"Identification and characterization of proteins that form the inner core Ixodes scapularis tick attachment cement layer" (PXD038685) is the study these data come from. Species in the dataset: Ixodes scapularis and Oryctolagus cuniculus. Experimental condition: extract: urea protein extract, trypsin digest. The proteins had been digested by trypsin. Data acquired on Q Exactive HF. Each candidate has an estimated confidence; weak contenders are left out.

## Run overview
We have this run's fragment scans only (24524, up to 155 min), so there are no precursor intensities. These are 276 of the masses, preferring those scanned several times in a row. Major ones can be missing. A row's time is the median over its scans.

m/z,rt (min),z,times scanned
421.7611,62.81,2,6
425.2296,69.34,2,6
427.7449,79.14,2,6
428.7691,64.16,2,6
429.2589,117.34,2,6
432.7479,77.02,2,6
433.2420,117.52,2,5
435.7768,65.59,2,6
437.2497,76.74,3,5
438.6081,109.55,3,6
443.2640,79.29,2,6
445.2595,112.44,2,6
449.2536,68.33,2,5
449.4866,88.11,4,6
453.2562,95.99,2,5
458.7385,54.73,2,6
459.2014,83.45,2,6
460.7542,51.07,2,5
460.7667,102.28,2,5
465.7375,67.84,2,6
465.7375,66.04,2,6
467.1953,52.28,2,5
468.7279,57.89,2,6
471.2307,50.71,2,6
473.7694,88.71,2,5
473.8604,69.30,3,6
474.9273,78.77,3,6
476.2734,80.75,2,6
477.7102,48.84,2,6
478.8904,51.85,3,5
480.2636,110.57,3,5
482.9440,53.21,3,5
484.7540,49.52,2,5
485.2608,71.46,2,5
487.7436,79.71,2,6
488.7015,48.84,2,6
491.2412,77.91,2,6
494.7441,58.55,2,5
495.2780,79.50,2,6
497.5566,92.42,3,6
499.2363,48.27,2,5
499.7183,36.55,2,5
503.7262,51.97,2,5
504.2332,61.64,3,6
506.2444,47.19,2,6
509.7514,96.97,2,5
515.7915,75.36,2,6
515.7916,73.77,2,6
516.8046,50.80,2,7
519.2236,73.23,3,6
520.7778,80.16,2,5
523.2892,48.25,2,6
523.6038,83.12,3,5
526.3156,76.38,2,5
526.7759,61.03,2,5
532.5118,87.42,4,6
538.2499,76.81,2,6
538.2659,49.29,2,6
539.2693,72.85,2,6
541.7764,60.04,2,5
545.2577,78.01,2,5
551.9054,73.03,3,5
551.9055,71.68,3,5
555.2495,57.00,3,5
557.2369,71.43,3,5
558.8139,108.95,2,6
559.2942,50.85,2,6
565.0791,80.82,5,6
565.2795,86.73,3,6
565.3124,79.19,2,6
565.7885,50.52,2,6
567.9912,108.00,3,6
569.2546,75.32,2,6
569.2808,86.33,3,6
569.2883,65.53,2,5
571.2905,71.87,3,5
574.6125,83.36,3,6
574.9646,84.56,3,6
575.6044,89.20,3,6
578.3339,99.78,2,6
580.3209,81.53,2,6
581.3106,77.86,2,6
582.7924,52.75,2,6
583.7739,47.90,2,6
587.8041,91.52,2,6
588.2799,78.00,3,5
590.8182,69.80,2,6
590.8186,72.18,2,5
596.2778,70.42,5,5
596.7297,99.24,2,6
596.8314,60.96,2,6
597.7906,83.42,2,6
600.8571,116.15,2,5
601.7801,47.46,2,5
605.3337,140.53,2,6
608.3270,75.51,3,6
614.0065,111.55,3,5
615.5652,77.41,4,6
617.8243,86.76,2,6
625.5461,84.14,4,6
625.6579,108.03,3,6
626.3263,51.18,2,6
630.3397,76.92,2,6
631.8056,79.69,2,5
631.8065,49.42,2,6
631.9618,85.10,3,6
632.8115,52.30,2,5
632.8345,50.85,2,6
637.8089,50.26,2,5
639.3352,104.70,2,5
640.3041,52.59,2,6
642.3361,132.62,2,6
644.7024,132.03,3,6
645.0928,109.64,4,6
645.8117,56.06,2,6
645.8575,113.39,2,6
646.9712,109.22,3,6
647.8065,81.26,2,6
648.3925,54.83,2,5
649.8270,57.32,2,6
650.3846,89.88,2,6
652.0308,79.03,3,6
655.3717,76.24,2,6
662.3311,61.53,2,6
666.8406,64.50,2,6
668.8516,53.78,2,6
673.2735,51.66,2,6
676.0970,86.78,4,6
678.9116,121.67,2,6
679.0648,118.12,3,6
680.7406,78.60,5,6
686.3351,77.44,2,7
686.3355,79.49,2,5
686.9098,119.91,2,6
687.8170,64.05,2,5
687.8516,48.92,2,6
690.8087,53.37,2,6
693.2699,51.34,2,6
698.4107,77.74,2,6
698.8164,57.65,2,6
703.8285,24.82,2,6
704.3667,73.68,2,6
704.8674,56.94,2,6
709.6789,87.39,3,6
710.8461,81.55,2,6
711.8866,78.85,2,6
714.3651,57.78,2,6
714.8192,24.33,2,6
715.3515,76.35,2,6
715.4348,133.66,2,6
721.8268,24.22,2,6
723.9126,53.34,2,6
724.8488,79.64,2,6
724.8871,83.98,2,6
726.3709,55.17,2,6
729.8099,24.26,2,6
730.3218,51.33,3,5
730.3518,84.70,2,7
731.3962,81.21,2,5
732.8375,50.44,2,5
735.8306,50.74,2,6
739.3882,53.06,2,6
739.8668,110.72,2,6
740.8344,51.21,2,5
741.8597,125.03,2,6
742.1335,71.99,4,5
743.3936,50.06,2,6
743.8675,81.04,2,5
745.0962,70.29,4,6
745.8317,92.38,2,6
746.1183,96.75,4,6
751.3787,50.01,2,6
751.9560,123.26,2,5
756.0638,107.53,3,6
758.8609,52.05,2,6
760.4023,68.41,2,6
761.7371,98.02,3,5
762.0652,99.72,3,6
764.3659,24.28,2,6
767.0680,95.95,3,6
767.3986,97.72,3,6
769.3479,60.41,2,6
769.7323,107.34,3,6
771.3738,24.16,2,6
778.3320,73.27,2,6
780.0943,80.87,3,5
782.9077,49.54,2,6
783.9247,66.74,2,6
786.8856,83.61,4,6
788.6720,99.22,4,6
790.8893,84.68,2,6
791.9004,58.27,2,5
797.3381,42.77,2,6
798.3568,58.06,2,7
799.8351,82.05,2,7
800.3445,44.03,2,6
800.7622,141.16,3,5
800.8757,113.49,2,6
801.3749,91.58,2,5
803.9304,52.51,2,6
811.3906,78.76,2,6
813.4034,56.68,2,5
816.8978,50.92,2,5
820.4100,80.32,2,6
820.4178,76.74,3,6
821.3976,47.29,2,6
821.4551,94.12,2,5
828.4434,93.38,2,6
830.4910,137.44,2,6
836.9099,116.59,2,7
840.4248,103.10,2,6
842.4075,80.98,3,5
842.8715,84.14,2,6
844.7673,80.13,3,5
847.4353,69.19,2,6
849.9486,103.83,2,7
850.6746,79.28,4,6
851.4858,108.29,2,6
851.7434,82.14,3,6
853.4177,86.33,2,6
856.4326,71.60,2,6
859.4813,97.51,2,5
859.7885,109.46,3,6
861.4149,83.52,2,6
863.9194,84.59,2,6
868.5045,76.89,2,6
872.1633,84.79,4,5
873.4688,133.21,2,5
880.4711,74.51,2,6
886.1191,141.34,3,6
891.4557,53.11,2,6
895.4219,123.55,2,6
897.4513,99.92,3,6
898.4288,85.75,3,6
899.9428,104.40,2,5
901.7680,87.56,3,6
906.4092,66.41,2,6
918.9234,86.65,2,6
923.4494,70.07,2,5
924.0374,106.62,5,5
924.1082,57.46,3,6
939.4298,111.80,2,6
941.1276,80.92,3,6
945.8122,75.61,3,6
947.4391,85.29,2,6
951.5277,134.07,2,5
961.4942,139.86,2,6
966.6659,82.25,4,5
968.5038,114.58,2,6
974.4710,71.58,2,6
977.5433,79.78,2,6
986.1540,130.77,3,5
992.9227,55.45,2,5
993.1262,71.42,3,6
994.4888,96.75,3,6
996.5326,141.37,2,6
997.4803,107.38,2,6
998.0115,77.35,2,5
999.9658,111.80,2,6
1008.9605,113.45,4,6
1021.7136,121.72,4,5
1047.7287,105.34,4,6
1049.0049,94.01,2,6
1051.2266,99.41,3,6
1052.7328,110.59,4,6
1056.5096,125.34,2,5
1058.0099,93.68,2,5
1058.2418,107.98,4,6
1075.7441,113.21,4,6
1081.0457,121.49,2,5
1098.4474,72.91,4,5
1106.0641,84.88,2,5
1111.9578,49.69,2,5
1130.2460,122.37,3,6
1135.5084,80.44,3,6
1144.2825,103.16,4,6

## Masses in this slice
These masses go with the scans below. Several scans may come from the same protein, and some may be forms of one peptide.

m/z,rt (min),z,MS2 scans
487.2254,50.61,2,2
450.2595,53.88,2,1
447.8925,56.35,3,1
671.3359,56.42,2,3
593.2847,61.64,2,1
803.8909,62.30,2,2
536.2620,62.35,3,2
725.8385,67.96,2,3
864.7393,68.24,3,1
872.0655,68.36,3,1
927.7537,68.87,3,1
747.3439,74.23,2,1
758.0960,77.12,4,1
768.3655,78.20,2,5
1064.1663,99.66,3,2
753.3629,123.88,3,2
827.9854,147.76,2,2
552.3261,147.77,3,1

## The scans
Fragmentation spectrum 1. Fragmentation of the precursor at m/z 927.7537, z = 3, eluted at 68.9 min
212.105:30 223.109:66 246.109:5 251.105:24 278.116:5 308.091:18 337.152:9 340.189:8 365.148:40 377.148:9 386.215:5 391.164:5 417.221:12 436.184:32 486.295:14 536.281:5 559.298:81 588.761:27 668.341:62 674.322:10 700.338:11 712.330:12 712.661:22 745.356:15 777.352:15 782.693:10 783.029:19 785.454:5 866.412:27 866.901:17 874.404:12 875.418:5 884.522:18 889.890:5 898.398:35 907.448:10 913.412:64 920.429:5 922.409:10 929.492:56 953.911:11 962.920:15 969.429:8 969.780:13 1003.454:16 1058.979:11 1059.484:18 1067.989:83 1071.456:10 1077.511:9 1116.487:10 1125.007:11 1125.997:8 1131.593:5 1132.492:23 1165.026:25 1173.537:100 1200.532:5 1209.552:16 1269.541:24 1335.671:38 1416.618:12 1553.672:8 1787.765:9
Matches:
* SYNAPNPLEGANHFHEEEADGNNVR - high, 99%
From: Cuticle protein, putative (IscW_ISCW016309, B7P5Q4)
Identified fragments: 212.105 [int PN], 223.109 [a2], 251.105 [b2], 278.116 [int YN], 337.152 [a3], 340.189 [int PLE], 365.148 [b3], 436.184 [b4], 559.298 [y5], 674.322 [y6], 745.356 [y7], 777.352 [y13(2+)], 874.404 [y8], 889.890 [b16(2+)], 898.398 [y16(2+)], 953.911 [y17-H2O(2+)], 962.920 [y17(2+)], 969.429 [b9-NH3], 1003.454 [y9], 1058.979 [y19-H2O(2+)], 1059.484 [y19-NH3(2+)], 1067.989 [y19(2+)], 1116.487 [y20-NH3(2+)], 1125.007 [y20(2+)], 1132.492 [y10], 1165.026 [y21-NH3(2+)], 1173.537 [y21(2+)], 1200.532 [y22-NH3(2+)], 1269.541 [y11], 1416.618 [y12], 1553.672 [y13]

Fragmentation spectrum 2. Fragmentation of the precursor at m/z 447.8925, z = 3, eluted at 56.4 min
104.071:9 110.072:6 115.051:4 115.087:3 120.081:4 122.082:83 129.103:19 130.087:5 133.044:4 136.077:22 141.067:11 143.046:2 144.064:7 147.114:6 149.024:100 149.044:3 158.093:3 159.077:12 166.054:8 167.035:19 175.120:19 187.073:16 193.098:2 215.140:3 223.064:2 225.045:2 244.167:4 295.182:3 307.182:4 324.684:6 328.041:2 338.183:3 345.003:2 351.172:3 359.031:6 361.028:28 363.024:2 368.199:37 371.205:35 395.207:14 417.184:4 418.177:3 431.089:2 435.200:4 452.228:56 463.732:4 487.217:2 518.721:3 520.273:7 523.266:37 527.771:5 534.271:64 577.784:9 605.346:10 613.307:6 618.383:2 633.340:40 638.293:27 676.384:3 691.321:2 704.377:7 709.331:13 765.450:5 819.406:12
Matches:
* RVDYVADAGGYR - high, 99%
From: Cuticle protein, putative (IscW_ISCW016309, B7P5Q4)
Identified fragments: 115.051 [int GG], 120.081 [b2-NH3(2+)], 136.077 [immonium Y], 158.093 [y1-NH3], 159.077 [int AD-CO], 175.120 [y1], 187.073 [int AD], 338.183 [y2], 371.205 [b3], 395.207 [y3], 435.200 [y4-NH3], 452.228 [y4], 523.266 [y5], 534.271 [b4], 605.346 [a5], 633.340 [b5], 638.293 [y6], 676.384 [a6], 691.321 [y7-H2O], 704.377 [b6], 709.331 [y7], 819.406 [b7]

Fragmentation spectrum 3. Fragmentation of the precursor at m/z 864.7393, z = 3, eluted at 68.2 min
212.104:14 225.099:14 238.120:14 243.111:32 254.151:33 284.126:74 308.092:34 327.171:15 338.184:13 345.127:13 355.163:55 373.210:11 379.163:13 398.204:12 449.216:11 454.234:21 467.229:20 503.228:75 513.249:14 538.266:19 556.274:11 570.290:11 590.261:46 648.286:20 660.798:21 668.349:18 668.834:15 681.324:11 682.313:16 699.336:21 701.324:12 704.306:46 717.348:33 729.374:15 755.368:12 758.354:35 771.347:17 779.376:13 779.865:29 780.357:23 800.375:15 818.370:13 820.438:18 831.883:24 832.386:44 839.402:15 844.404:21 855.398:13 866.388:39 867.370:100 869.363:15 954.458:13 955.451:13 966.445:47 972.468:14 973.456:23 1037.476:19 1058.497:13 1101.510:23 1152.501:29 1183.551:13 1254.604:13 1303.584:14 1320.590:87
Matches:
* ATVTTNEPGTAASAPADAVYNSPYSH - fairly high, 90%
From: Cuticle protein, putative (IscW_ISCW016309, B7P5Q4)
Identified fragments: 225.099 [y2-H2O], 243.111 [y2], 254.151 [b3-H2O], 284.126 [int EPG], 327.171 [int PGTA], 355.163 [int APAD], 373.210 [b4], 398.204 [int PGTAA], 454.234 [int PADAV], 503.228 [y4], 570.290 [b6-H2O], 590.261 [y5], 660.798 [y12(2+)], 699.336 [b7-H2O], 704.306 [y6], 717.348 [b7], 867.370 [y7], 954.458 [b10-H2O], 955.451 [b10-NH3], 966.445 [y8], 972.468 [b10], 1037.476 [y9], 1101.510 [y22-H2O(2+)], 1152.501 [y10], 1254.604 [b14-H2O], 1320.590 [y12]

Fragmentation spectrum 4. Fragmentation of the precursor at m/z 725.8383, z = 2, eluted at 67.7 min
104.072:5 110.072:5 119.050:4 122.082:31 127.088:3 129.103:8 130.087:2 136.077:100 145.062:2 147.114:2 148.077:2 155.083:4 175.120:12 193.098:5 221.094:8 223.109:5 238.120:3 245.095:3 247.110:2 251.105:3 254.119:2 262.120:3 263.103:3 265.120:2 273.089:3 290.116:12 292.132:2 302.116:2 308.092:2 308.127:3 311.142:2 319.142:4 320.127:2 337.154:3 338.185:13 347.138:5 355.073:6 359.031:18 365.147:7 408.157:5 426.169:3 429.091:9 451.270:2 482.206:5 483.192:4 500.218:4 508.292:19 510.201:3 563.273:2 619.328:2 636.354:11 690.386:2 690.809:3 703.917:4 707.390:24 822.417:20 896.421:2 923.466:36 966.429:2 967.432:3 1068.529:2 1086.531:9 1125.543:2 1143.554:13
Matches:
* GSYGYTDAQGLYR - high, 99%
From: Cuticle protein, putative (IscW_ISCW016309, B7P5Q4)
Identified fragments: 136.077 [immonium Y], 145.062 [b2], 175.120 [y1], 193.098 [int YG-CO], 221.094 [int YG], 223.109 [int SY-CO], 247.110 [int YT-H2O], 251.105 [int SY], 265.120 [int YT], 290.116 [b3-H2O], 308.127 [b3], 337.154 [a4], 338.185 [y2], 347.138 [b4-H2O], 365.147 [b4], 451.270 [y3], 508.292 [y4], 510.201 [b5-H2O], 563.273 [y10-H2O(2+)], 619.328 [y5-NH3], 636.354 [y5], 707.390 [y6], 822.417 [y7], 923.466 [y8], 1068.529 [y9-H2O], 1086.531 [y9], 1125.543 [y10-H2O], 1143.554 [y10]

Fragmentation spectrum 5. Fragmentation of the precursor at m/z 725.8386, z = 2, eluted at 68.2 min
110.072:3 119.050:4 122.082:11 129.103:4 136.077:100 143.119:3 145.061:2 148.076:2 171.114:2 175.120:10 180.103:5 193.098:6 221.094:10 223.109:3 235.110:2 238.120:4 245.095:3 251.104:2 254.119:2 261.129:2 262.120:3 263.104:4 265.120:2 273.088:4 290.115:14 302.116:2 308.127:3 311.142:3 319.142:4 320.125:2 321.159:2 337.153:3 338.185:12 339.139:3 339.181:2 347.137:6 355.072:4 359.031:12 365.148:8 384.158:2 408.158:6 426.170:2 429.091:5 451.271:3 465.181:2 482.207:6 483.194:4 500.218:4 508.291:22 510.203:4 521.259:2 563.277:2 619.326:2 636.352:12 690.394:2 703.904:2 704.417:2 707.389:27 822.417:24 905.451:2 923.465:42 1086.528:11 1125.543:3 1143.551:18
The same precursor as scan 4. The peaks in common include scan 4's y3, y4, y5, y6, y7, y8, y9 and y10.
Matches:
* GSYGYTDAQGLYR - high, 99%
From: Cuticle protein, putative (IscW_ISCW016309, B7P5Q4)
Identified fragments: 136.077 [immonium Y], 143.119 [int GL-CO], 145.061 [b2], 171.114 [int GL], 175.120 [y1], 193.098 [int YG-CO], 221.094 [int YG], 223.109 [int SY-CO], 251.104 [int SY], 265.120 [int YT], 290.115 [b3-H2O], 308.127 [b3], 321.159 [y2-NH3], 337.153 [a4], 338.185 [y2], 347.137 [b4-H2O], 365.148 [b4], 384.158 [int YGY], 451.271 [y3], 508.291 [y4], 510.203 [b5-H2O], 563.277 [y10-H2O(2+)], 619.326 [y5-NH3], 636.352 [y5], 707.389 [y6], 822.417 [y7], 905.451 [y8-H2O], 923.465 [y8], 1086.528 [y9], 1125.543 [y10-H2O], 1143.551 [y10]

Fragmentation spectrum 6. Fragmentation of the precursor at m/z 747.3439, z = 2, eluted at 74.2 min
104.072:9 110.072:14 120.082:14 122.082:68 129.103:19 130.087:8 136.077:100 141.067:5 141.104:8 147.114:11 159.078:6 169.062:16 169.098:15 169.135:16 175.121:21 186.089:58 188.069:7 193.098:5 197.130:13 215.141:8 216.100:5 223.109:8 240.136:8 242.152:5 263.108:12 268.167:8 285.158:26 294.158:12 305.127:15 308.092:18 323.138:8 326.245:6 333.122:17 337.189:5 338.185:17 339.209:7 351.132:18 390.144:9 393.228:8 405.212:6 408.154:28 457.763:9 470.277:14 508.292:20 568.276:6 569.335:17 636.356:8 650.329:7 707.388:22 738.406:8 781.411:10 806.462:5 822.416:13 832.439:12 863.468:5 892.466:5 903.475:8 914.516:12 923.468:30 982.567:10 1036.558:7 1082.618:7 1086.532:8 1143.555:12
Relative to scan 5, the neutral mass is about 43.01 Da heavier. Shared peaks include that scan's y2, y4, y5, y6, y7, y8, y9 and y10. Moved by the same mass: scan 5's b2 to 188.069, b3 to 351.132, b4 to 408.154.
Matches:
* (carb)-GSYGYTDAQGLYR - fairly high, 85%
* another sequence or form - very low, 15%
From: Cuticle protein, putative (IscW_ISCW016309, B7P5Q4)
Identified fragments: 136.077 [immonium Y], 175.121 [y1], 188.069 [b2], 323.138 [a3], 333.122 [b3-H2O], 338.185 [y2], 351.132 [b3], 390.144 [b4-H2O], 408.154 [b4], 508.292 [y4], 636.356 [y5], 707.388 [y6], 822.416 [y7], 923.468 [y8], 1086.532 [y9], 1143.555 [y10]

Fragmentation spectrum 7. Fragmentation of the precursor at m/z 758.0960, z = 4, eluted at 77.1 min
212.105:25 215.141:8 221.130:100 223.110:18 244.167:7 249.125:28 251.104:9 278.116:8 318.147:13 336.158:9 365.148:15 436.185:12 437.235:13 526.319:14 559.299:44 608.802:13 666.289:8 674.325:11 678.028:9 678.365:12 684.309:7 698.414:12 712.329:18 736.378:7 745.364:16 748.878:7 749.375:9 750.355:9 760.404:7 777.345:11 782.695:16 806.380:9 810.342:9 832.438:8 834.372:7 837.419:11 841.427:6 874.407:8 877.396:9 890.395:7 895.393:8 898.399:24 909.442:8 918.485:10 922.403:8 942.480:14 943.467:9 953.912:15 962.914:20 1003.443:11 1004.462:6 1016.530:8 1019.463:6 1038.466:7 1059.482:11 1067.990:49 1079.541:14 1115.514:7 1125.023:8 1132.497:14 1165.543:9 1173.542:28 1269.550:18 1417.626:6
Against scan 1, the neutral mass is about 248.12 Da heavier. Shared peaks include scan 1's y10, y11, y13(2+), y16(2+), y17(2+), y19(2+), y20(2+) and y21(2+). Moved by the same mass: that scan's b4 to 684.309 (b6 here).
Matches:
* TFSYNAPNPLEGANHFHEEEADGNNVR - high, 99%
From: Cuticle protein, putative (IscW_ISCW016309, B7P5Q4)
Identified fragments: 212.105 [int PN], 221.130 [a2], 223.110 [int SY-CO], 249.125 [b2], 251.104 [int SY], 278.116 [int YN], 318.147 [b3-H2O], 336.158 [b3], 365.148 [int SYN], 436.185 [int SYNA], 559.299 [y5], 666.289 [b6-H2O], 674.325 [y6], 684.309 [b6], 712.329 [y19(3+)], 745.364 [y7], 777.345 [y13(2+)], 782.695 [y21(3+)], 806.380 [y22(3+)], 834.372 [y14(2+)], 874.407 [y8], 877.396 [b8-H2O], 895.393 [b8], 898.399 [y16(2+)], 953.912 [y17-H2O(2+)], 962.914 [y17(2+)], 1003.443 [y9], 1019.463 [y18(2+)], 1059.482 [y19-NH3(2+)], 1067.990 [y19(2+)], 1125.023 [y20(2+)], 1132.497 [y10], 1173.542 [y21(2+)], 1269.550 [y11]

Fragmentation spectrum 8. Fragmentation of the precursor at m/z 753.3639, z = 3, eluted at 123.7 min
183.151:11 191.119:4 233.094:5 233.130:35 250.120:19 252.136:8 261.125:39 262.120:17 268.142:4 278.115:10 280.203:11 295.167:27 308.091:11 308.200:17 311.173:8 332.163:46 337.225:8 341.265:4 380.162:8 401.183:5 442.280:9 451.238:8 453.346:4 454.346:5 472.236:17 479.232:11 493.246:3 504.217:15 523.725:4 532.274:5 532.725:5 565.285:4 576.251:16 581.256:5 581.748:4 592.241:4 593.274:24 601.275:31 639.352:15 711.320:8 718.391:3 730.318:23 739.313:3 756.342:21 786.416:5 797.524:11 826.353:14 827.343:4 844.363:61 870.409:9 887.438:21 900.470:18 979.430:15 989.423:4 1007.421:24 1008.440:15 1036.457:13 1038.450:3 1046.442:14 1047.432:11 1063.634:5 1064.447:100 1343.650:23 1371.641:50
Matches: no reliable match

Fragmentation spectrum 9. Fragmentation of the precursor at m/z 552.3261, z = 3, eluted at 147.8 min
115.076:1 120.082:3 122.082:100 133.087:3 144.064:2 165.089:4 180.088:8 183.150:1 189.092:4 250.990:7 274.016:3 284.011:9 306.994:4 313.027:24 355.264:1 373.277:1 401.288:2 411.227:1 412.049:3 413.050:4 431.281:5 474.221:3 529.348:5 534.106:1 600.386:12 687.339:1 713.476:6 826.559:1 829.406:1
Matches:
* AAFEPLAELLAQLLR - fairly high, 90%
From: Attractin and platelet-activating factor acetylhydrolase, putative (8053962, B7PNN7)
Identified fragments: 120.082 [immonium F], 401.288 [y3], 529.348 [y4], 600.386 [y5], 713.476 [y6], 826.559 [y7], 829.406 [b8]

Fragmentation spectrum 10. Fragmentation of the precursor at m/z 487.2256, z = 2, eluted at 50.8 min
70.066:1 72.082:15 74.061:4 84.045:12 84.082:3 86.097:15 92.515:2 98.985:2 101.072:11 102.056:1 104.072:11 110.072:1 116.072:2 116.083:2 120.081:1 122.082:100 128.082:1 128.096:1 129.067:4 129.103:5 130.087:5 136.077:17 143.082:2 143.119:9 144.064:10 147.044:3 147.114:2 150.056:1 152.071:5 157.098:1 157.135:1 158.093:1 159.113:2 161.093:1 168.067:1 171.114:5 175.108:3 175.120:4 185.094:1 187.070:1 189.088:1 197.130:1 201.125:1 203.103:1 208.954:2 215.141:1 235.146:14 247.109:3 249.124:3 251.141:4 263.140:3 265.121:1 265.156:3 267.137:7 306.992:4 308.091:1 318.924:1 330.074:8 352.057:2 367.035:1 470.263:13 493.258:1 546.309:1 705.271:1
Matches: unidentified

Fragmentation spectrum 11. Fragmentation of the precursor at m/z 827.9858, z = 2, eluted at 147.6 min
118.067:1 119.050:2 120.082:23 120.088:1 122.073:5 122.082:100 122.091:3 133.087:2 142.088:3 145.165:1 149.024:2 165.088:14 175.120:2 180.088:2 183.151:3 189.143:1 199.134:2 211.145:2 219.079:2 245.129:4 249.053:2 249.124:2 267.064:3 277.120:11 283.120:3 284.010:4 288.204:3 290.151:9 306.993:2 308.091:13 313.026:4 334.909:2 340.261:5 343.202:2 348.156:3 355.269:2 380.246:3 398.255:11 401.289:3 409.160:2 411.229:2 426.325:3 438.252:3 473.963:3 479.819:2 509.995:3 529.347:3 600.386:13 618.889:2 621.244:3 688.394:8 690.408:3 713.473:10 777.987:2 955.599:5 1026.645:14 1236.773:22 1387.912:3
The same neutral mass as scan 9, at another charge and at about the same time. The peaks in common include scan 9's y3, y4, y5 and y6.
Matches:
* AAFEPLAELLAQLLR - high, 99%
From: Attractin and platelet-activating factor acetylhydrolase, putative (8053962, B7PNN7)
Identified fragments: 120.082 [immonium F], 175.120 [y1], 288.204 [y2], 290.151 [b3], 348.156 [int AFE], 401.289 [y3], 411.229 [int EPLA], 529.347 [y4], 600.386 [y5], 618.889 [y11(2+)], 713.473 [y6], 955.599 [y8], 1026.645 [y9], 1236.773 [y11]

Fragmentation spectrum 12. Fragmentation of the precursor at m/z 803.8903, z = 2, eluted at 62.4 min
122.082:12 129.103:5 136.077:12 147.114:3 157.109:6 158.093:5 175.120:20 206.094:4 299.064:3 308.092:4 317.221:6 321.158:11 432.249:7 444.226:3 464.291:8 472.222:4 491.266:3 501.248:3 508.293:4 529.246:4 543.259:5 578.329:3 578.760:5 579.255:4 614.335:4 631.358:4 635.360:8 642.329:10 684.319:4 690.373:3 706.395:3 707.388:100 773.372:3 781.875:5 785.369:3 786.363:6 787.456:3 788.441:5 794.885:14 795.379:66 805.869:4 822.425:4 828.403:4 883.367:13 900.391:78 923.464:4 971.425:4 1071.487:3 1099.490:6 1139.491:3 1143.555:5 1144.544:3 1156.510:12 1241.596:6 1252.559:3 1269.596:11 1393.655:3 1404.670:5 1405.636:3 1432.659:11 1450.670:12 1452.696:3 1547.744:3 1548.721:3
Relative to scan 5, the neutral mass is about 156.10 Da heavier. Recurring here: that scan's y1, y4, y6, y7, y8 and y10.
Matches:
* RGSYGYTDAQGLYR - high, 99%
From: Cuticle protein, putative (IscW_ISCW016309, B7P5Q4)
Identified fragments: 136.077 [immonium Y], 157.109 [y1-H2O], 158.093 [y1-NH3], 175.120 [y1], 321.158 [y2-NH3], 491.266 [y4-NH3], 508.293 [y4], 578.760 [b11(2+)], 684.319 [b6], 707.388 [y6], 785.369 [b7], 794.885 [precursor-H2O(2+)], 795.379 [precursor-NH3(2+)], 822.425 [y7], 883.367 [b8-NH3], 900.391 [b8], 923.464 [y8], 971.425 [b9], 1071.487 [a10], 1099.490 [b10], 1139.491 [b11-NH3], 1143.555 [y10], 1156.510 [b11], 1241.596 [a12], 1252.559 [b12-NH3], 1269.596 [b12], 1393.655 [y12], 1404.670 [a13], 1432.659 [b13], 1450.670 [y13]

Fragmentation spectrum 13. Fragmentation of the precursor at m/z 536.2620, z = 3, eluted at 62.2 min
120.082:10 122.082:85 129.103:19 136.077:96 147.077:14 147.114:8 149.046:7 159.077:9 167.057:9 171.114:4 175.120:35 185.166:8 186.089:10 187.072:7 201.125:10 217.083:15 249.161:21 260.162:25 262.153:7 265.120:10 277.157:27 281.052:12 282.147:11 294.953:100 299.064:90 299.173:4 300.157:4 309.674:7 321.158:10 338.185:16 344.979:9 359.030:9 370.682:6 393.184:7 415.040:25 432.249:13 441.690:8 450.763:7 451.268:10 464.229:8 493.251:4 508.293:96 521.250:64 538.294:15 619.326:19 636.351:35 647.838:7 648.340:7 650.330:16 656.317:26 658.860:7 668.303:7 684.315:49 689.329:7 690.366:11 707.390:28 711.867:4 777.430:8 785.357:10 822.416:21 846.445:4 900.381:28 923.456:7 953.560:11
The same neutral mass as scan 12, in a different charge state and at about the same time. Recurring here: that scan's b6, b7, b8, y1, y4, y6, y7 and y8.
Matches:
* RGSYGYTDAQGLYR - high, 99%
From: Cuticle protein, putative (IscW_ISCW016309, B7P5Q4)
Identified fragments: 136.077 [immonium Y], 159.077 [int DA-CO], 171.114 [int GL], 175.120 [y1], 186.089 [int QG], 187.072 [int DA], 217.083 [int TD], 249.161 [int LY-CO], 265.120 [int YT], 277.157 [int LY], 299.173 [int QGL], 321.158 [y2-NH3], 338.185 [y2], 393.184 [b7(2+)], 441.690 [b8-H2O(2+)], 451.268 [y3], 464.229 [b4], 493.251 [a5], 508.293 [y4], 521.250 [b5], 619.326 [y5-NH3], 636.351 [y5], 656.317 [a6], 684.315 [b6], 690.366 [y6-NH3], 707.390 [y6], 785.357 [b7], 822.416 [y7], 900.381 [b8], 923.456 [y8]

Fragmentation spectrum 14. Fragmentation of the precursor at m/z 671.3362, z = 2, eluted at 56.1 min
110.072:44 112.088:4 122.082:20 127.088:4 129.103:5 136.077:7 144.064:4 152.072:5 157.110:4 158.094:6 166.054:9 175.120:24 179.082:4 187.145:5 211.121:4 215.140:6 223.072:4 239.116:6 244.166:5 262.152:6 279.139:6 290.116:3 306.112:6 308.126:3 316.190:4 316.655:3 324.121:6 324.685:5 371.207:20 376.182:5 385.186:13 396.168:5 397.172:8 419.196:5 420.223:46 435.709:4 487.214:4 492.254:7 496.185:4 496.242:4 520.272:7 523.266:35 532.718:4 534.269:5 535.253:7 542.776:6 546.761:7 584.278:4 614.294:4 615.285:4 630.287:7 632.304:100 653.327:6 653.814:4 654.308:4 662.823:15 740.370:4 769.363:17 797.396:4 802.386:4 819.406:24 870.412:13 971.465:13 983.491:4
The same neutral mass as scan 2, at another charge and at about the same time. Shared peaks include scan 2's b3, b4, b7, y1 and y5.
Matches:
* RVDYVADAGGYR - fairly high, 90%
From: Cuticle protein, putative (IscW_ISCW016309, B7P5Q4)
Identified fragments: 112.088 [immonium R-NH3], 136.077 [immonium Y], 157.110 [y1-H2O], 158.094 [y1-NH3], 175.120 [y1], 371.207 [b3], 523.266 [y5], 534.269 [b4], 584.278 [b11(2+)], 662.823 [precursor-NH3(2+)], 802.386 [b7-NH3], 819.406 [b7], 971.465 [y9]

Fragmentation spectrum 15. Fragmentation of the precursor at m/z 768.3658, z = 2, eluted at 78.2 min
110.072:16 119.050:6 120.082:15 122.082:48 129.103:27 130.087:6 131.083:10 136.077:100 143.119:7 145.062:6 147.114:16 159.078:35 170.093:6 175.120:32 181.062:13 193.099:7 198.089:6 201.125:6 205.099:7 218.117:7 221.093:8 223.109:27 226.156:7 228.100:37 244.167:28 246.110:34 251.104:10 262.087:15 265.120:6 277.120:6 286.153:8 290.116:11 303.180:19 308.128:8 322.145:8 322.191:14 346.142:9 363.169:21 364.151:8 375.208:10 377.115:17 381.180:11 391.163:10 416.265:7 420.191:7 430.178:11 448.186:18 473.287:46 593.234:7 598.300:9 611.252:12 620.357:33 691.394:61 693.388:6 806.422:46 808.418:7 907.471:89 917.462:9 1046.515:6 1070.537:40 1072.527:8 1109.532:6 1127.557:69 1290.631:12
Matches:
* TGSYGYTDAFGIQR - high, 99%
From: Cuticle protein, putative (IscW_ISCW016309, B7P5Q4)
Identified fragments: 120.082 [immonium F], 131.083 [a2], 136.077 [immonium Y], 145.062 [int GS], 159.078 [b2], 175.120 [y1], 193.099 [int YG-CO], 205.099 [int FG], 218.117 [a3], 221.093 [int YG], 223.109 [int SY-CO], 228.100 [b3-H2O], 246.110 [b3], 251.104 [int SY], 265.120 [int YT], 286.153 [y2-NH3], 290.116 [int GSY-H2O], 303.180 [y2], 308.128 [int GSY], 322.145 [int GYT], 391.163 [b4-H2O], 416.265 [y3], 448.186 [b5-H2O], 473.287 [y4], 611.252 [b6-H2O], 620.357 [y5], 691.394 [y6], 806.422 [y7], 907.471 [y8], 1070.537 [y9], 1127.557 [y10], 1290.631 [y11]

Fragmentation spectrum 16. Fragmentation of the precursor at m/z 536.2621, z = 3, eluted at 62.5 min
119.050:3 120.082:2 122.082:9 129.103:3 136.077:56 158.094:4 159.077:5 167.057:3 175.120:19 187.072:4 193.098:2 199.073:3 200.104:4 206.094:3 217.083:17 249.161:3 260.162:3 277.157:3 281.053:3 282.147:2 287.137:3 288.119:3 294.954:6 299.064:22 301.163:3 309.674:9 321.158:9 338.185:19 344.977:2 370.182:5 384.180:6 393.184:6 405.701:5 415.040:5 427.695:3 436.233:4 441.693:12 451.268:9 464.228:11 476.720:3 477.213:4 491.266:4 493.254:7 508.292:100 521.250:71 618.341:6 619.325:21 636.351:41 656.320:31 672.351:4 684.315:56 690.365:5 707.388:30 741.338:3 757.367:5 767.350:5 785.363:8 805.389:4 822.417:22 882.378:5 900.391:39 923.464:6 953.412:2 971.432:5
The same precursor as scan 13 and at about the same time. Shared peaks include that scan's y1, y2, y3, y4, y5, y6, y7 and y8.
Matches:
* RGSYGYTDAQGLYR - high, 99%
From: Cuticle protein, putative (IscW_ISCW016309, B7P5Q4)
Identified fragments: 136.077 [immonium Y], 158.094 [y1-NH3], 159.077 [int DA-CO], 175.120 [y1], 187.072 [int DA], 199.073 [int TD-H2O], 200.104 [int AQ], 217.083 [int TD], 249.161 [int LY-CO], 277.157 [int LY], 288.119 [int TDA], 301.163 [b3], 321.158 [y2-NH3], 338.185 [y2], 384.180 [b7-H2O(2+)], 393.184 [b7(2+)], 436.233 [a4], 441.693 [b8-H2O(2+)], 451.268 [y3], 464.228 [b4], 477.213 [b9-H2O(2+)], 491.266 [y4-NH3], 493.254 [a5], 508.292 [y4], 521.250 [b5], 619.325 [y5-NH3], 636.351 [y5], 656.320 [a6], 684.315 [b6], 690.365 [y6-NH3], 707.388 [y6], 757.367 [a7], 767.350 [b7-H2O], 785.363 [b7], 805.389 [y7-NH3], 822.417 [y7], 882.378 [b8-H2O], 900.391 [b8], 923.464 [y8], 953.412 [b9-H2O], 971.432 [b9]

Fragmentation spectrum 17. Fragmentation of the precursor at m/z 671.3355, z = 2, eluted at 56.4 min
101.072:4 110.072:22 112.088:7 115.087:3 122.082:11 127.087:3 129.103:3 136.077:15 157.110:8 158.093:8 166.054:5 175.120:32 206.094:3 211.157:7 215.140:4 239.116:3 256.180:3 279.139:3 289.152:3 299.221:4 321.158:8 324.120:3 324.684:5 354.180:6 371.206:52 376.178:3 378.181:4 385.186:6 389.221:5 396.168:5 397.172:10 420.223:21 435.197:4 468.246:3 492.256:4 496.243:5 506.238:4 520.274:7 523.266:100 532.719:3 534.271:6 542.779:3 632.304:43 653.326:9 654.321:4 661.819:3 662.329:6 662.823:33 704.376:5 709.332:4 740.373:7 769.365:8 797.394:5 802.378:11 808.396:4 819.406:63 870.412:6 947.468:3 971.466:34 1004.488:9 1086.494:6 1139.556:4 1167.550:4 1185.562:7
The same neutral mass as scan 2, at another charge and at about the same time. Recurring here: that scan's b3, b4, b6, b7, y1, y5 and y7.
Matches:
* RVDYVADAGGYR - high, 99%
From: Cuticle protein, putative (IscW_ISCW016309, B7P5Q4)
Identified fragments: 112.088 [immonium R-NH3], 136.077 [immonium Y], 157.110 [y1-H2O], 158.093 [y1-NH3], 175.120 [y1], 256.180 [b2], 321.158 [y2-NH3], 354.180 [b3-NH3], 371.206 [b3], 378.181 [y3-NH3], 435.197 [y4-NH3], 506.238 [y5-NH3], 523.266 [y5], 534.271 [b4], 662.329 [precursor-H2O(2+)], 662.823 [precursor-NH3(2+)], 704.376 [b6], 709.332 [y7], 802.378 [b7-NH3], 808.396 [y8], 819.406 [b7], 947.468 [b9], 971.466 [y9], 1004.488 [b10], 1086.494 [y10], 1139.556 [a11], 1167.550 [b11], 1185.562 [y11]

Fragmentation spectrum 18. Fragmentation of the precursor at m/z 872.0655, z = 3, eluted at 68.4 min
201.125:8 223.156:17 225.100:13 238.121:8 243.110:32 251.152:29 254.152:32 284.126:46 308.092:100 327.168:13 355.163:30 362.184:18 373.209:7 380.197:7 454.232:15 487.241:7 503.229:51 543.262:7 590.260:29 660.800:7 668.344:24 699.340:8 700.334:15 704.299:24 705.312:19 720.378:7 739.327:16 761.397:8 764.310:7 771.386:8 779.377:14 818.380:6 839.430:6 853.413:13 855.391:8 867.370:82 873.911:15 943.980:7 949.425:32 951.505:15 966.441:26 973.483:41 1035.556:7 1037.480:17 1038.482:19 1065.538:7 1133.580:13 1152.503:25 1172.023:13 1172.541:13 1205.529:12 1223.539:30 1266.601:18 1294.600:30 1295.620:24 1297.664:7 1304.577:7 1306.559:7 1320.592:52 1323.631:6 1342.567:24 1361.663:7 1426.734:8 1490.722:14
Relative to scan 3, the neutral mass is about 21.98 Da heavier. Shared peaks include scan 3's y5, y6, y7, y8, y9, y10, y12 and y12(2+). Moved by the same mass: that scan's b7 to 739.327.
Matches:
* ATVTTNEPGTAASAPADAVYNSPYSH plus a sodium ion in place of a proton (+21.982 Da), site not determined - fairly high, 90%
From: Cuticle protein, putative (IscW_ISCW016309, B7P5Q4)
Identified fragments: 201.125 [int TV], 225.100 [y2-H2O], 243.110 [y2], 254.152 [b3-H2O], 284.126 [int PAD], 327.168 [int PGTA], 355.163 [int APAD], 373.209 [b4], 454.232 [int PADAV], 503.229 [y4], 590.260 [y5], 660.800 [y12(2+)], 704.299 [y6], 739.327 [b7], 818.380 [b8-H2O], 867.370 [y7], 949.425 [y8-NH3], 966.441 [y8], 1037.480 [y9], 1038.482 [y9+i], 1152.503 [y10], 1172.023 [y23(2+)], 1205.529 [b13-H2O], 1266.601 [a14], 1294.600 [b14], 1320.592 [y12]

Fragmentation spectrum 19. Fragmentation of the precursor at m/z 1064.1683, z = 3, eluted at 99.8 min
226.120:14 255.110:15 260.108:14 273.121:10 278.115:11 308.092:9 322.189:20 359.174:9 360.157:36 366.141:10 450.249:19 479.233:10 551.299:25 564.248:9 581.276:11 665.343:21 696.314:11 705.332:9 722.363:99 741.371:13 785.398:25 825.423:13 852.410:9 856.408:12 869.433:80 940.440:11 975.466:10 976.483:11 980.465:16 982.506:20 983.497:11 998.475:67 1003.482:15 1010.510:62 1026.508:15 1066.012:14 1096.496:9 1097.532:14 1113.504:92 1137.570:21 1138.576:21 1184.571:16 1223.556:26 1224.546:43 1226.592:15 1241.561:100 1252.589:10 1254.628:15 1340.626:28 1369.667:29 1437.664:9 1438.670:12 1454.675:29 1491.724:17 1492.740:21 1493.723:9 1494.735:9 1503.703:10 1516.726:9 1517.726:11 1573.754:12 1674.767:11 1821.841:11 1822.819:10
Matches: unidentified

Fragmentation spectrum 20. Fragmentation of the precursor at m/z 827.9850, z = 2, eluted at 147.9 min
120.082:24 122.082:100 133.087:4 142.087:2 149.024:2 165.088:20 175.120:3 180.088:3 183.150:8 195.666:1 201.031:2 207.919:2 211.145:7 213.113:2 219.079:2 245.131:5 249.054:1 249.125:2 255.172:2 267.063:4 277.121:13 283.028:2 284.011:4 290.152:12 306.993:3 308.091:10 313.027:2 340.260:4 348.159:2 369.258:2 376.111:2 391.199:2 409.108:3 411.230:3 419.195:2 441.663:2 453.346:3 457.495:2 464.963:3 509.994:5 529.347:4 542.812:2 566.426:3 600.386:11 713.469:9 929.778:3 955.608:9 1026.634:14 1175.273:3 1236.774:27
Same neutral mass as scan 9, in a different charge state and at about the same time. Shared peaks include scan 9's y4, y5 and y6.
Matches:
* AAFEPLAELLAQLLR - high, 99%
From: Attractin and platelet-activating factor acetylhydrolase, putative (8053962, B7PNN7)
Identified fragments: 120.082 [immonium F], 175.120 [y1], 290.152 [b3], 348.159 [int AFE], 391.199 [a4], 419.195 [b4], 529.347 [y4], 600.386 [y5], 713.469 [y6], 1026.634 [y9], 1236.774 [y11]

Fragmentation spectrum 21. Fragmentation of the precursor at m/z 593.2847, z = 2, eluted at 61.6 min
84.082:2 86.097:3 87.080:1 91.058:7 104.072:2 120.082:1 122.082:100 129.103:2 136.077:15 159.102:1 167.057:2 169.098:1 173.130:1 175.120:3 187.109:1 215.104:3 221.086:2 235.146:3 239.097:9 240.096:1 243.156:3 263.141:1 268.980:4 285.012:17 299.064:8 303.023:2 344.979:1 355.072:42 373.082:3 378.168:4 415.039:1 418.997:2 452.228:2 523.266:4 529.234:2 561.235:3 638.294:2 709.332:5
Against scan 2, the neutral mass is about 156.10 Da lighter. Recurring here: that scan's y1, y4, y5, y6 and y7. Moved by the same mass: scan 2's b3 to 215.104 (b2 here), b4 to 378.168 (b3 here).
Matches:
* VDYVADAGGYR - fairly high, 90%
From: Cuticle protein, putative (IscW_ISCW016309, B7P5Q4)
Identified fragments: 136.077 [immonium Y], 175.120 [y1], 187.109 [a2], 215.104 [b2], 378.168 [b3], 452.228 [y4], 523.266 [y5], 638.294 [y6], 709.332 [y7]

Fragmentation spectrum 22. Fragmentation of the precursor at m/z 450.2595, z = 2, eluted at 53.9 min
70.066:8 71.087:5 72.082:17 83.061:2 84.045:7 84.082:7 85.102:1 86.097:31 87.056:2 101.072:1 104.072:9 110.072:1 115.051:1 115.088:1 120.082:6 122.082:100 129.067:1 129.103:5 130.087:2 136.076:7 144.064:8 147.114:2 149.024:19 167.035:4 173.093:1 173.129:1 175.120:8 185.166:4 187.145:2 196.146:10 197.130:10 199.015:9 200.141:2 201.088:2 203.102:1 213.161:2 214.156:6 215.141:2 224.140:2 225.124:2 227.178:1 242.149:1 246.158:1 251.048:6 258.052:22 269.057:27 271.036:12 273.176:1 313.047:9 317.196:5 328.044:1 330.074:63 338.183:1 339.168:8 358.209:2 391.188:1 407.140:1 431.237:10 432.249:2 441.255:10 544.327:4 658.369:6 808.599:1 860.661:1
Matches:
* QLNLNAAR - high, 99%
From: Putative salivary secreted protein (A0A4D5RTF0)
Identified fragments: 84.045 [immonium Q-NH3], 86.097 [immonium L/I], 87.056 [immonium N], 101.072 [a1], 175.120 [y1], 214.156 [a2], 224.140 [b2-H2O], 225.124 [b2-NH3], 242.149 [b2], 246.158 [y2], 317.196 [y3], 338.183 [b3-H2O], 339.168 [b3-NH3], 431.237 [y4], 441.255 [precursor-H2O(2+)], 544.327 [y5], 658.369 [y6]

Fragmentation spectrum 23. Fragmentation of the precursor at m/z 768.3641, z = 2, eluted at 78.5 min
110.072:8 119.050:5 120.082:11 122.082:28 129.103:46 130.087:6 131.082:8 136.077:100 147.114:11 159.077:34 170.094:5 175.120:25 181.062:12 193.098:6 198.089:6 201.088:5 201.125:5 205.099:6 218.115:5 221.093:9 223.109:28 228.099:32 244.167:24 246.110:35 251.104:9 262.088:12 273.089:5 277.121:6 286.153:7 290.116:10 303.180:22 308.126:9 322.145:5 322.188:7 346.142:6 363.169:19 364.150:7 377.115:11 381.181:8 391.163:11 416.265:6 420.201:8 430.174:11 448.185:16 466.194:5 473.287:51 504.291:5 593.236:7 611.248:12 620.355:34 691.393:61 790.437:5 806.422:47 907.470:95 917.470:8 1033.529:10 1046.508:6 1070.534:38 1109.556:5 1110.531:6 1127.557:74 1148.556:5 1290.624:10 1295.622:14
Same precursor as scan 15 and at about the same time. Recurring here: scan 15's y4, y5, y6, y7, y8, y9, y10 and y11.
Matches:
* TGSYGYTDAFGIQR - high, 99%
From: Cuticle protein, putative (IscW_ISCW016309, B7P5Q4)
Identified fragments: 120.082 [immonium F], 131.082 [a2], 136.077 [immonium Y], 159.077 [b2], 175.120 [y1], 193.098 [int YG-CO], 205.099 [int FG], 218.115 [a3], 221.093 [int YG], 223.109 [int SY-CO], 228.099 [b3-H2O], 246.110 [b3], 251.104 [int SY], 286.153 [y2-NH3], 290.116 [int GSY-H2O], 303.180 [y2], 308.126 [int GSY], 391.163 [b4-H2O], 416.265 [y3], 448.185 [b5-H2O], 466.194 [b5], 473.287 [y4], 611.248 [b6-H2O], 620.355 [y5], 691.393 [y6], 806.422 [y7], 907.470 [y8], 1070.534 [y9], 1110.531 [y10-NH3], 1127.557 [y10], 1290.624 [y11]

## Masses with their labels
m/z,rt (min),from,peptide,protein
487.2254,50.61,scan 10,not assigned,-
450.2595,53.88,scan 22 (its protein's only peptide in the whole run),QLNLNAAR,Putative salivary secreted protein (A0A4D5RTF0) (rests on one peptide)
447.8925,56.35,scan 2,RVDYVADAGGYR,"Cuticle protein, putative (B7P5Q4)"
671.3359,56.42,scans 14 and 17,RVDYVADAGGYR,"Cuticle protein, putative (B7P5Q4)"
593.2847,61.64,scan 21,VDYVADAGGYR,"Cuticle protein, putative (B7P5Q4)"
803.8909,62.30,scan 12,RGSYGYTDAQGLYR,"Cuticle protein, putative (B7P5Q4)"
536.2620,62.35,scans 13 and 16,RGSYGYTDAQGLYR,"Cuticle protein, putative (B7P5Q4)"
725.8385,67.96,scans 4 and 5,GSYGYTDAQGLYR,"Cuticle protein, putative (B7P5Q4)"
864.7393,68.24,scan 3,ATVTTNEPGTAASAPADAVYNSPYSH,"Cuticle protein, putative (B7P5Q4)"
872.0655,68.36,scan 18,"ATVTTNEPGTAASAPADAVYNSPYSH and a sodium ion in place of a proton (+21.982 Da), position not fixed by the fragments","Cuticle protein, putative (B7P5Q4)"
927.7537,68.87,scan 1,SYNAPNPLEGANHFHEEEADGNNVR,"Cuticle protein, putative (B7P5Q4)"
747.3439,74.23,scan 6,(carb)-GSYGYTDAQGLYR,"Cuticle protein, putative (B7P5Q4)"
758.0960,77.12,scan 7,TFSYNAPNPLEGANHFHEEEADGNNVR,"Cuticle protein, putative (B7P5Q4)"
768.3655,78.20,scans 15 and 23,TGSYGYTDAFGIQR,"Cuticle protein, putative (B7P5Q4)"
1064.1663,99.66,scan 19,not assigned,-
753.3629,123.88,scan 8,not assigned,-
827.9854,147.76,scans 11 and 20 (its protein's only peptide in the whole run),AAFEPLAELLAQLLR,"Attractin and platelet-activating factor acetylhydrolase, putative (B7PNN7) (rests on one peptide)"
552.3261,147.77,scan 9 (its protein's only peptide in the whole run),AAFEPLAELLAQLLR,"Attractin and platelet-activating factor acetylhydrolase, putative (B7PNN7) (rests on one peptide)"

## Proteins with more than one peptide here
- Scans 1, 2, 3, 4, 5, 6, 7, 12, 13, 14, 15, 16, 17, 18, 21 and 23: 8 peptides of Cuticle protein, putative (IscW_ISCW016309, B7P5Q4). These scans cover residues 10-50 and 118-169 of its 169 residues.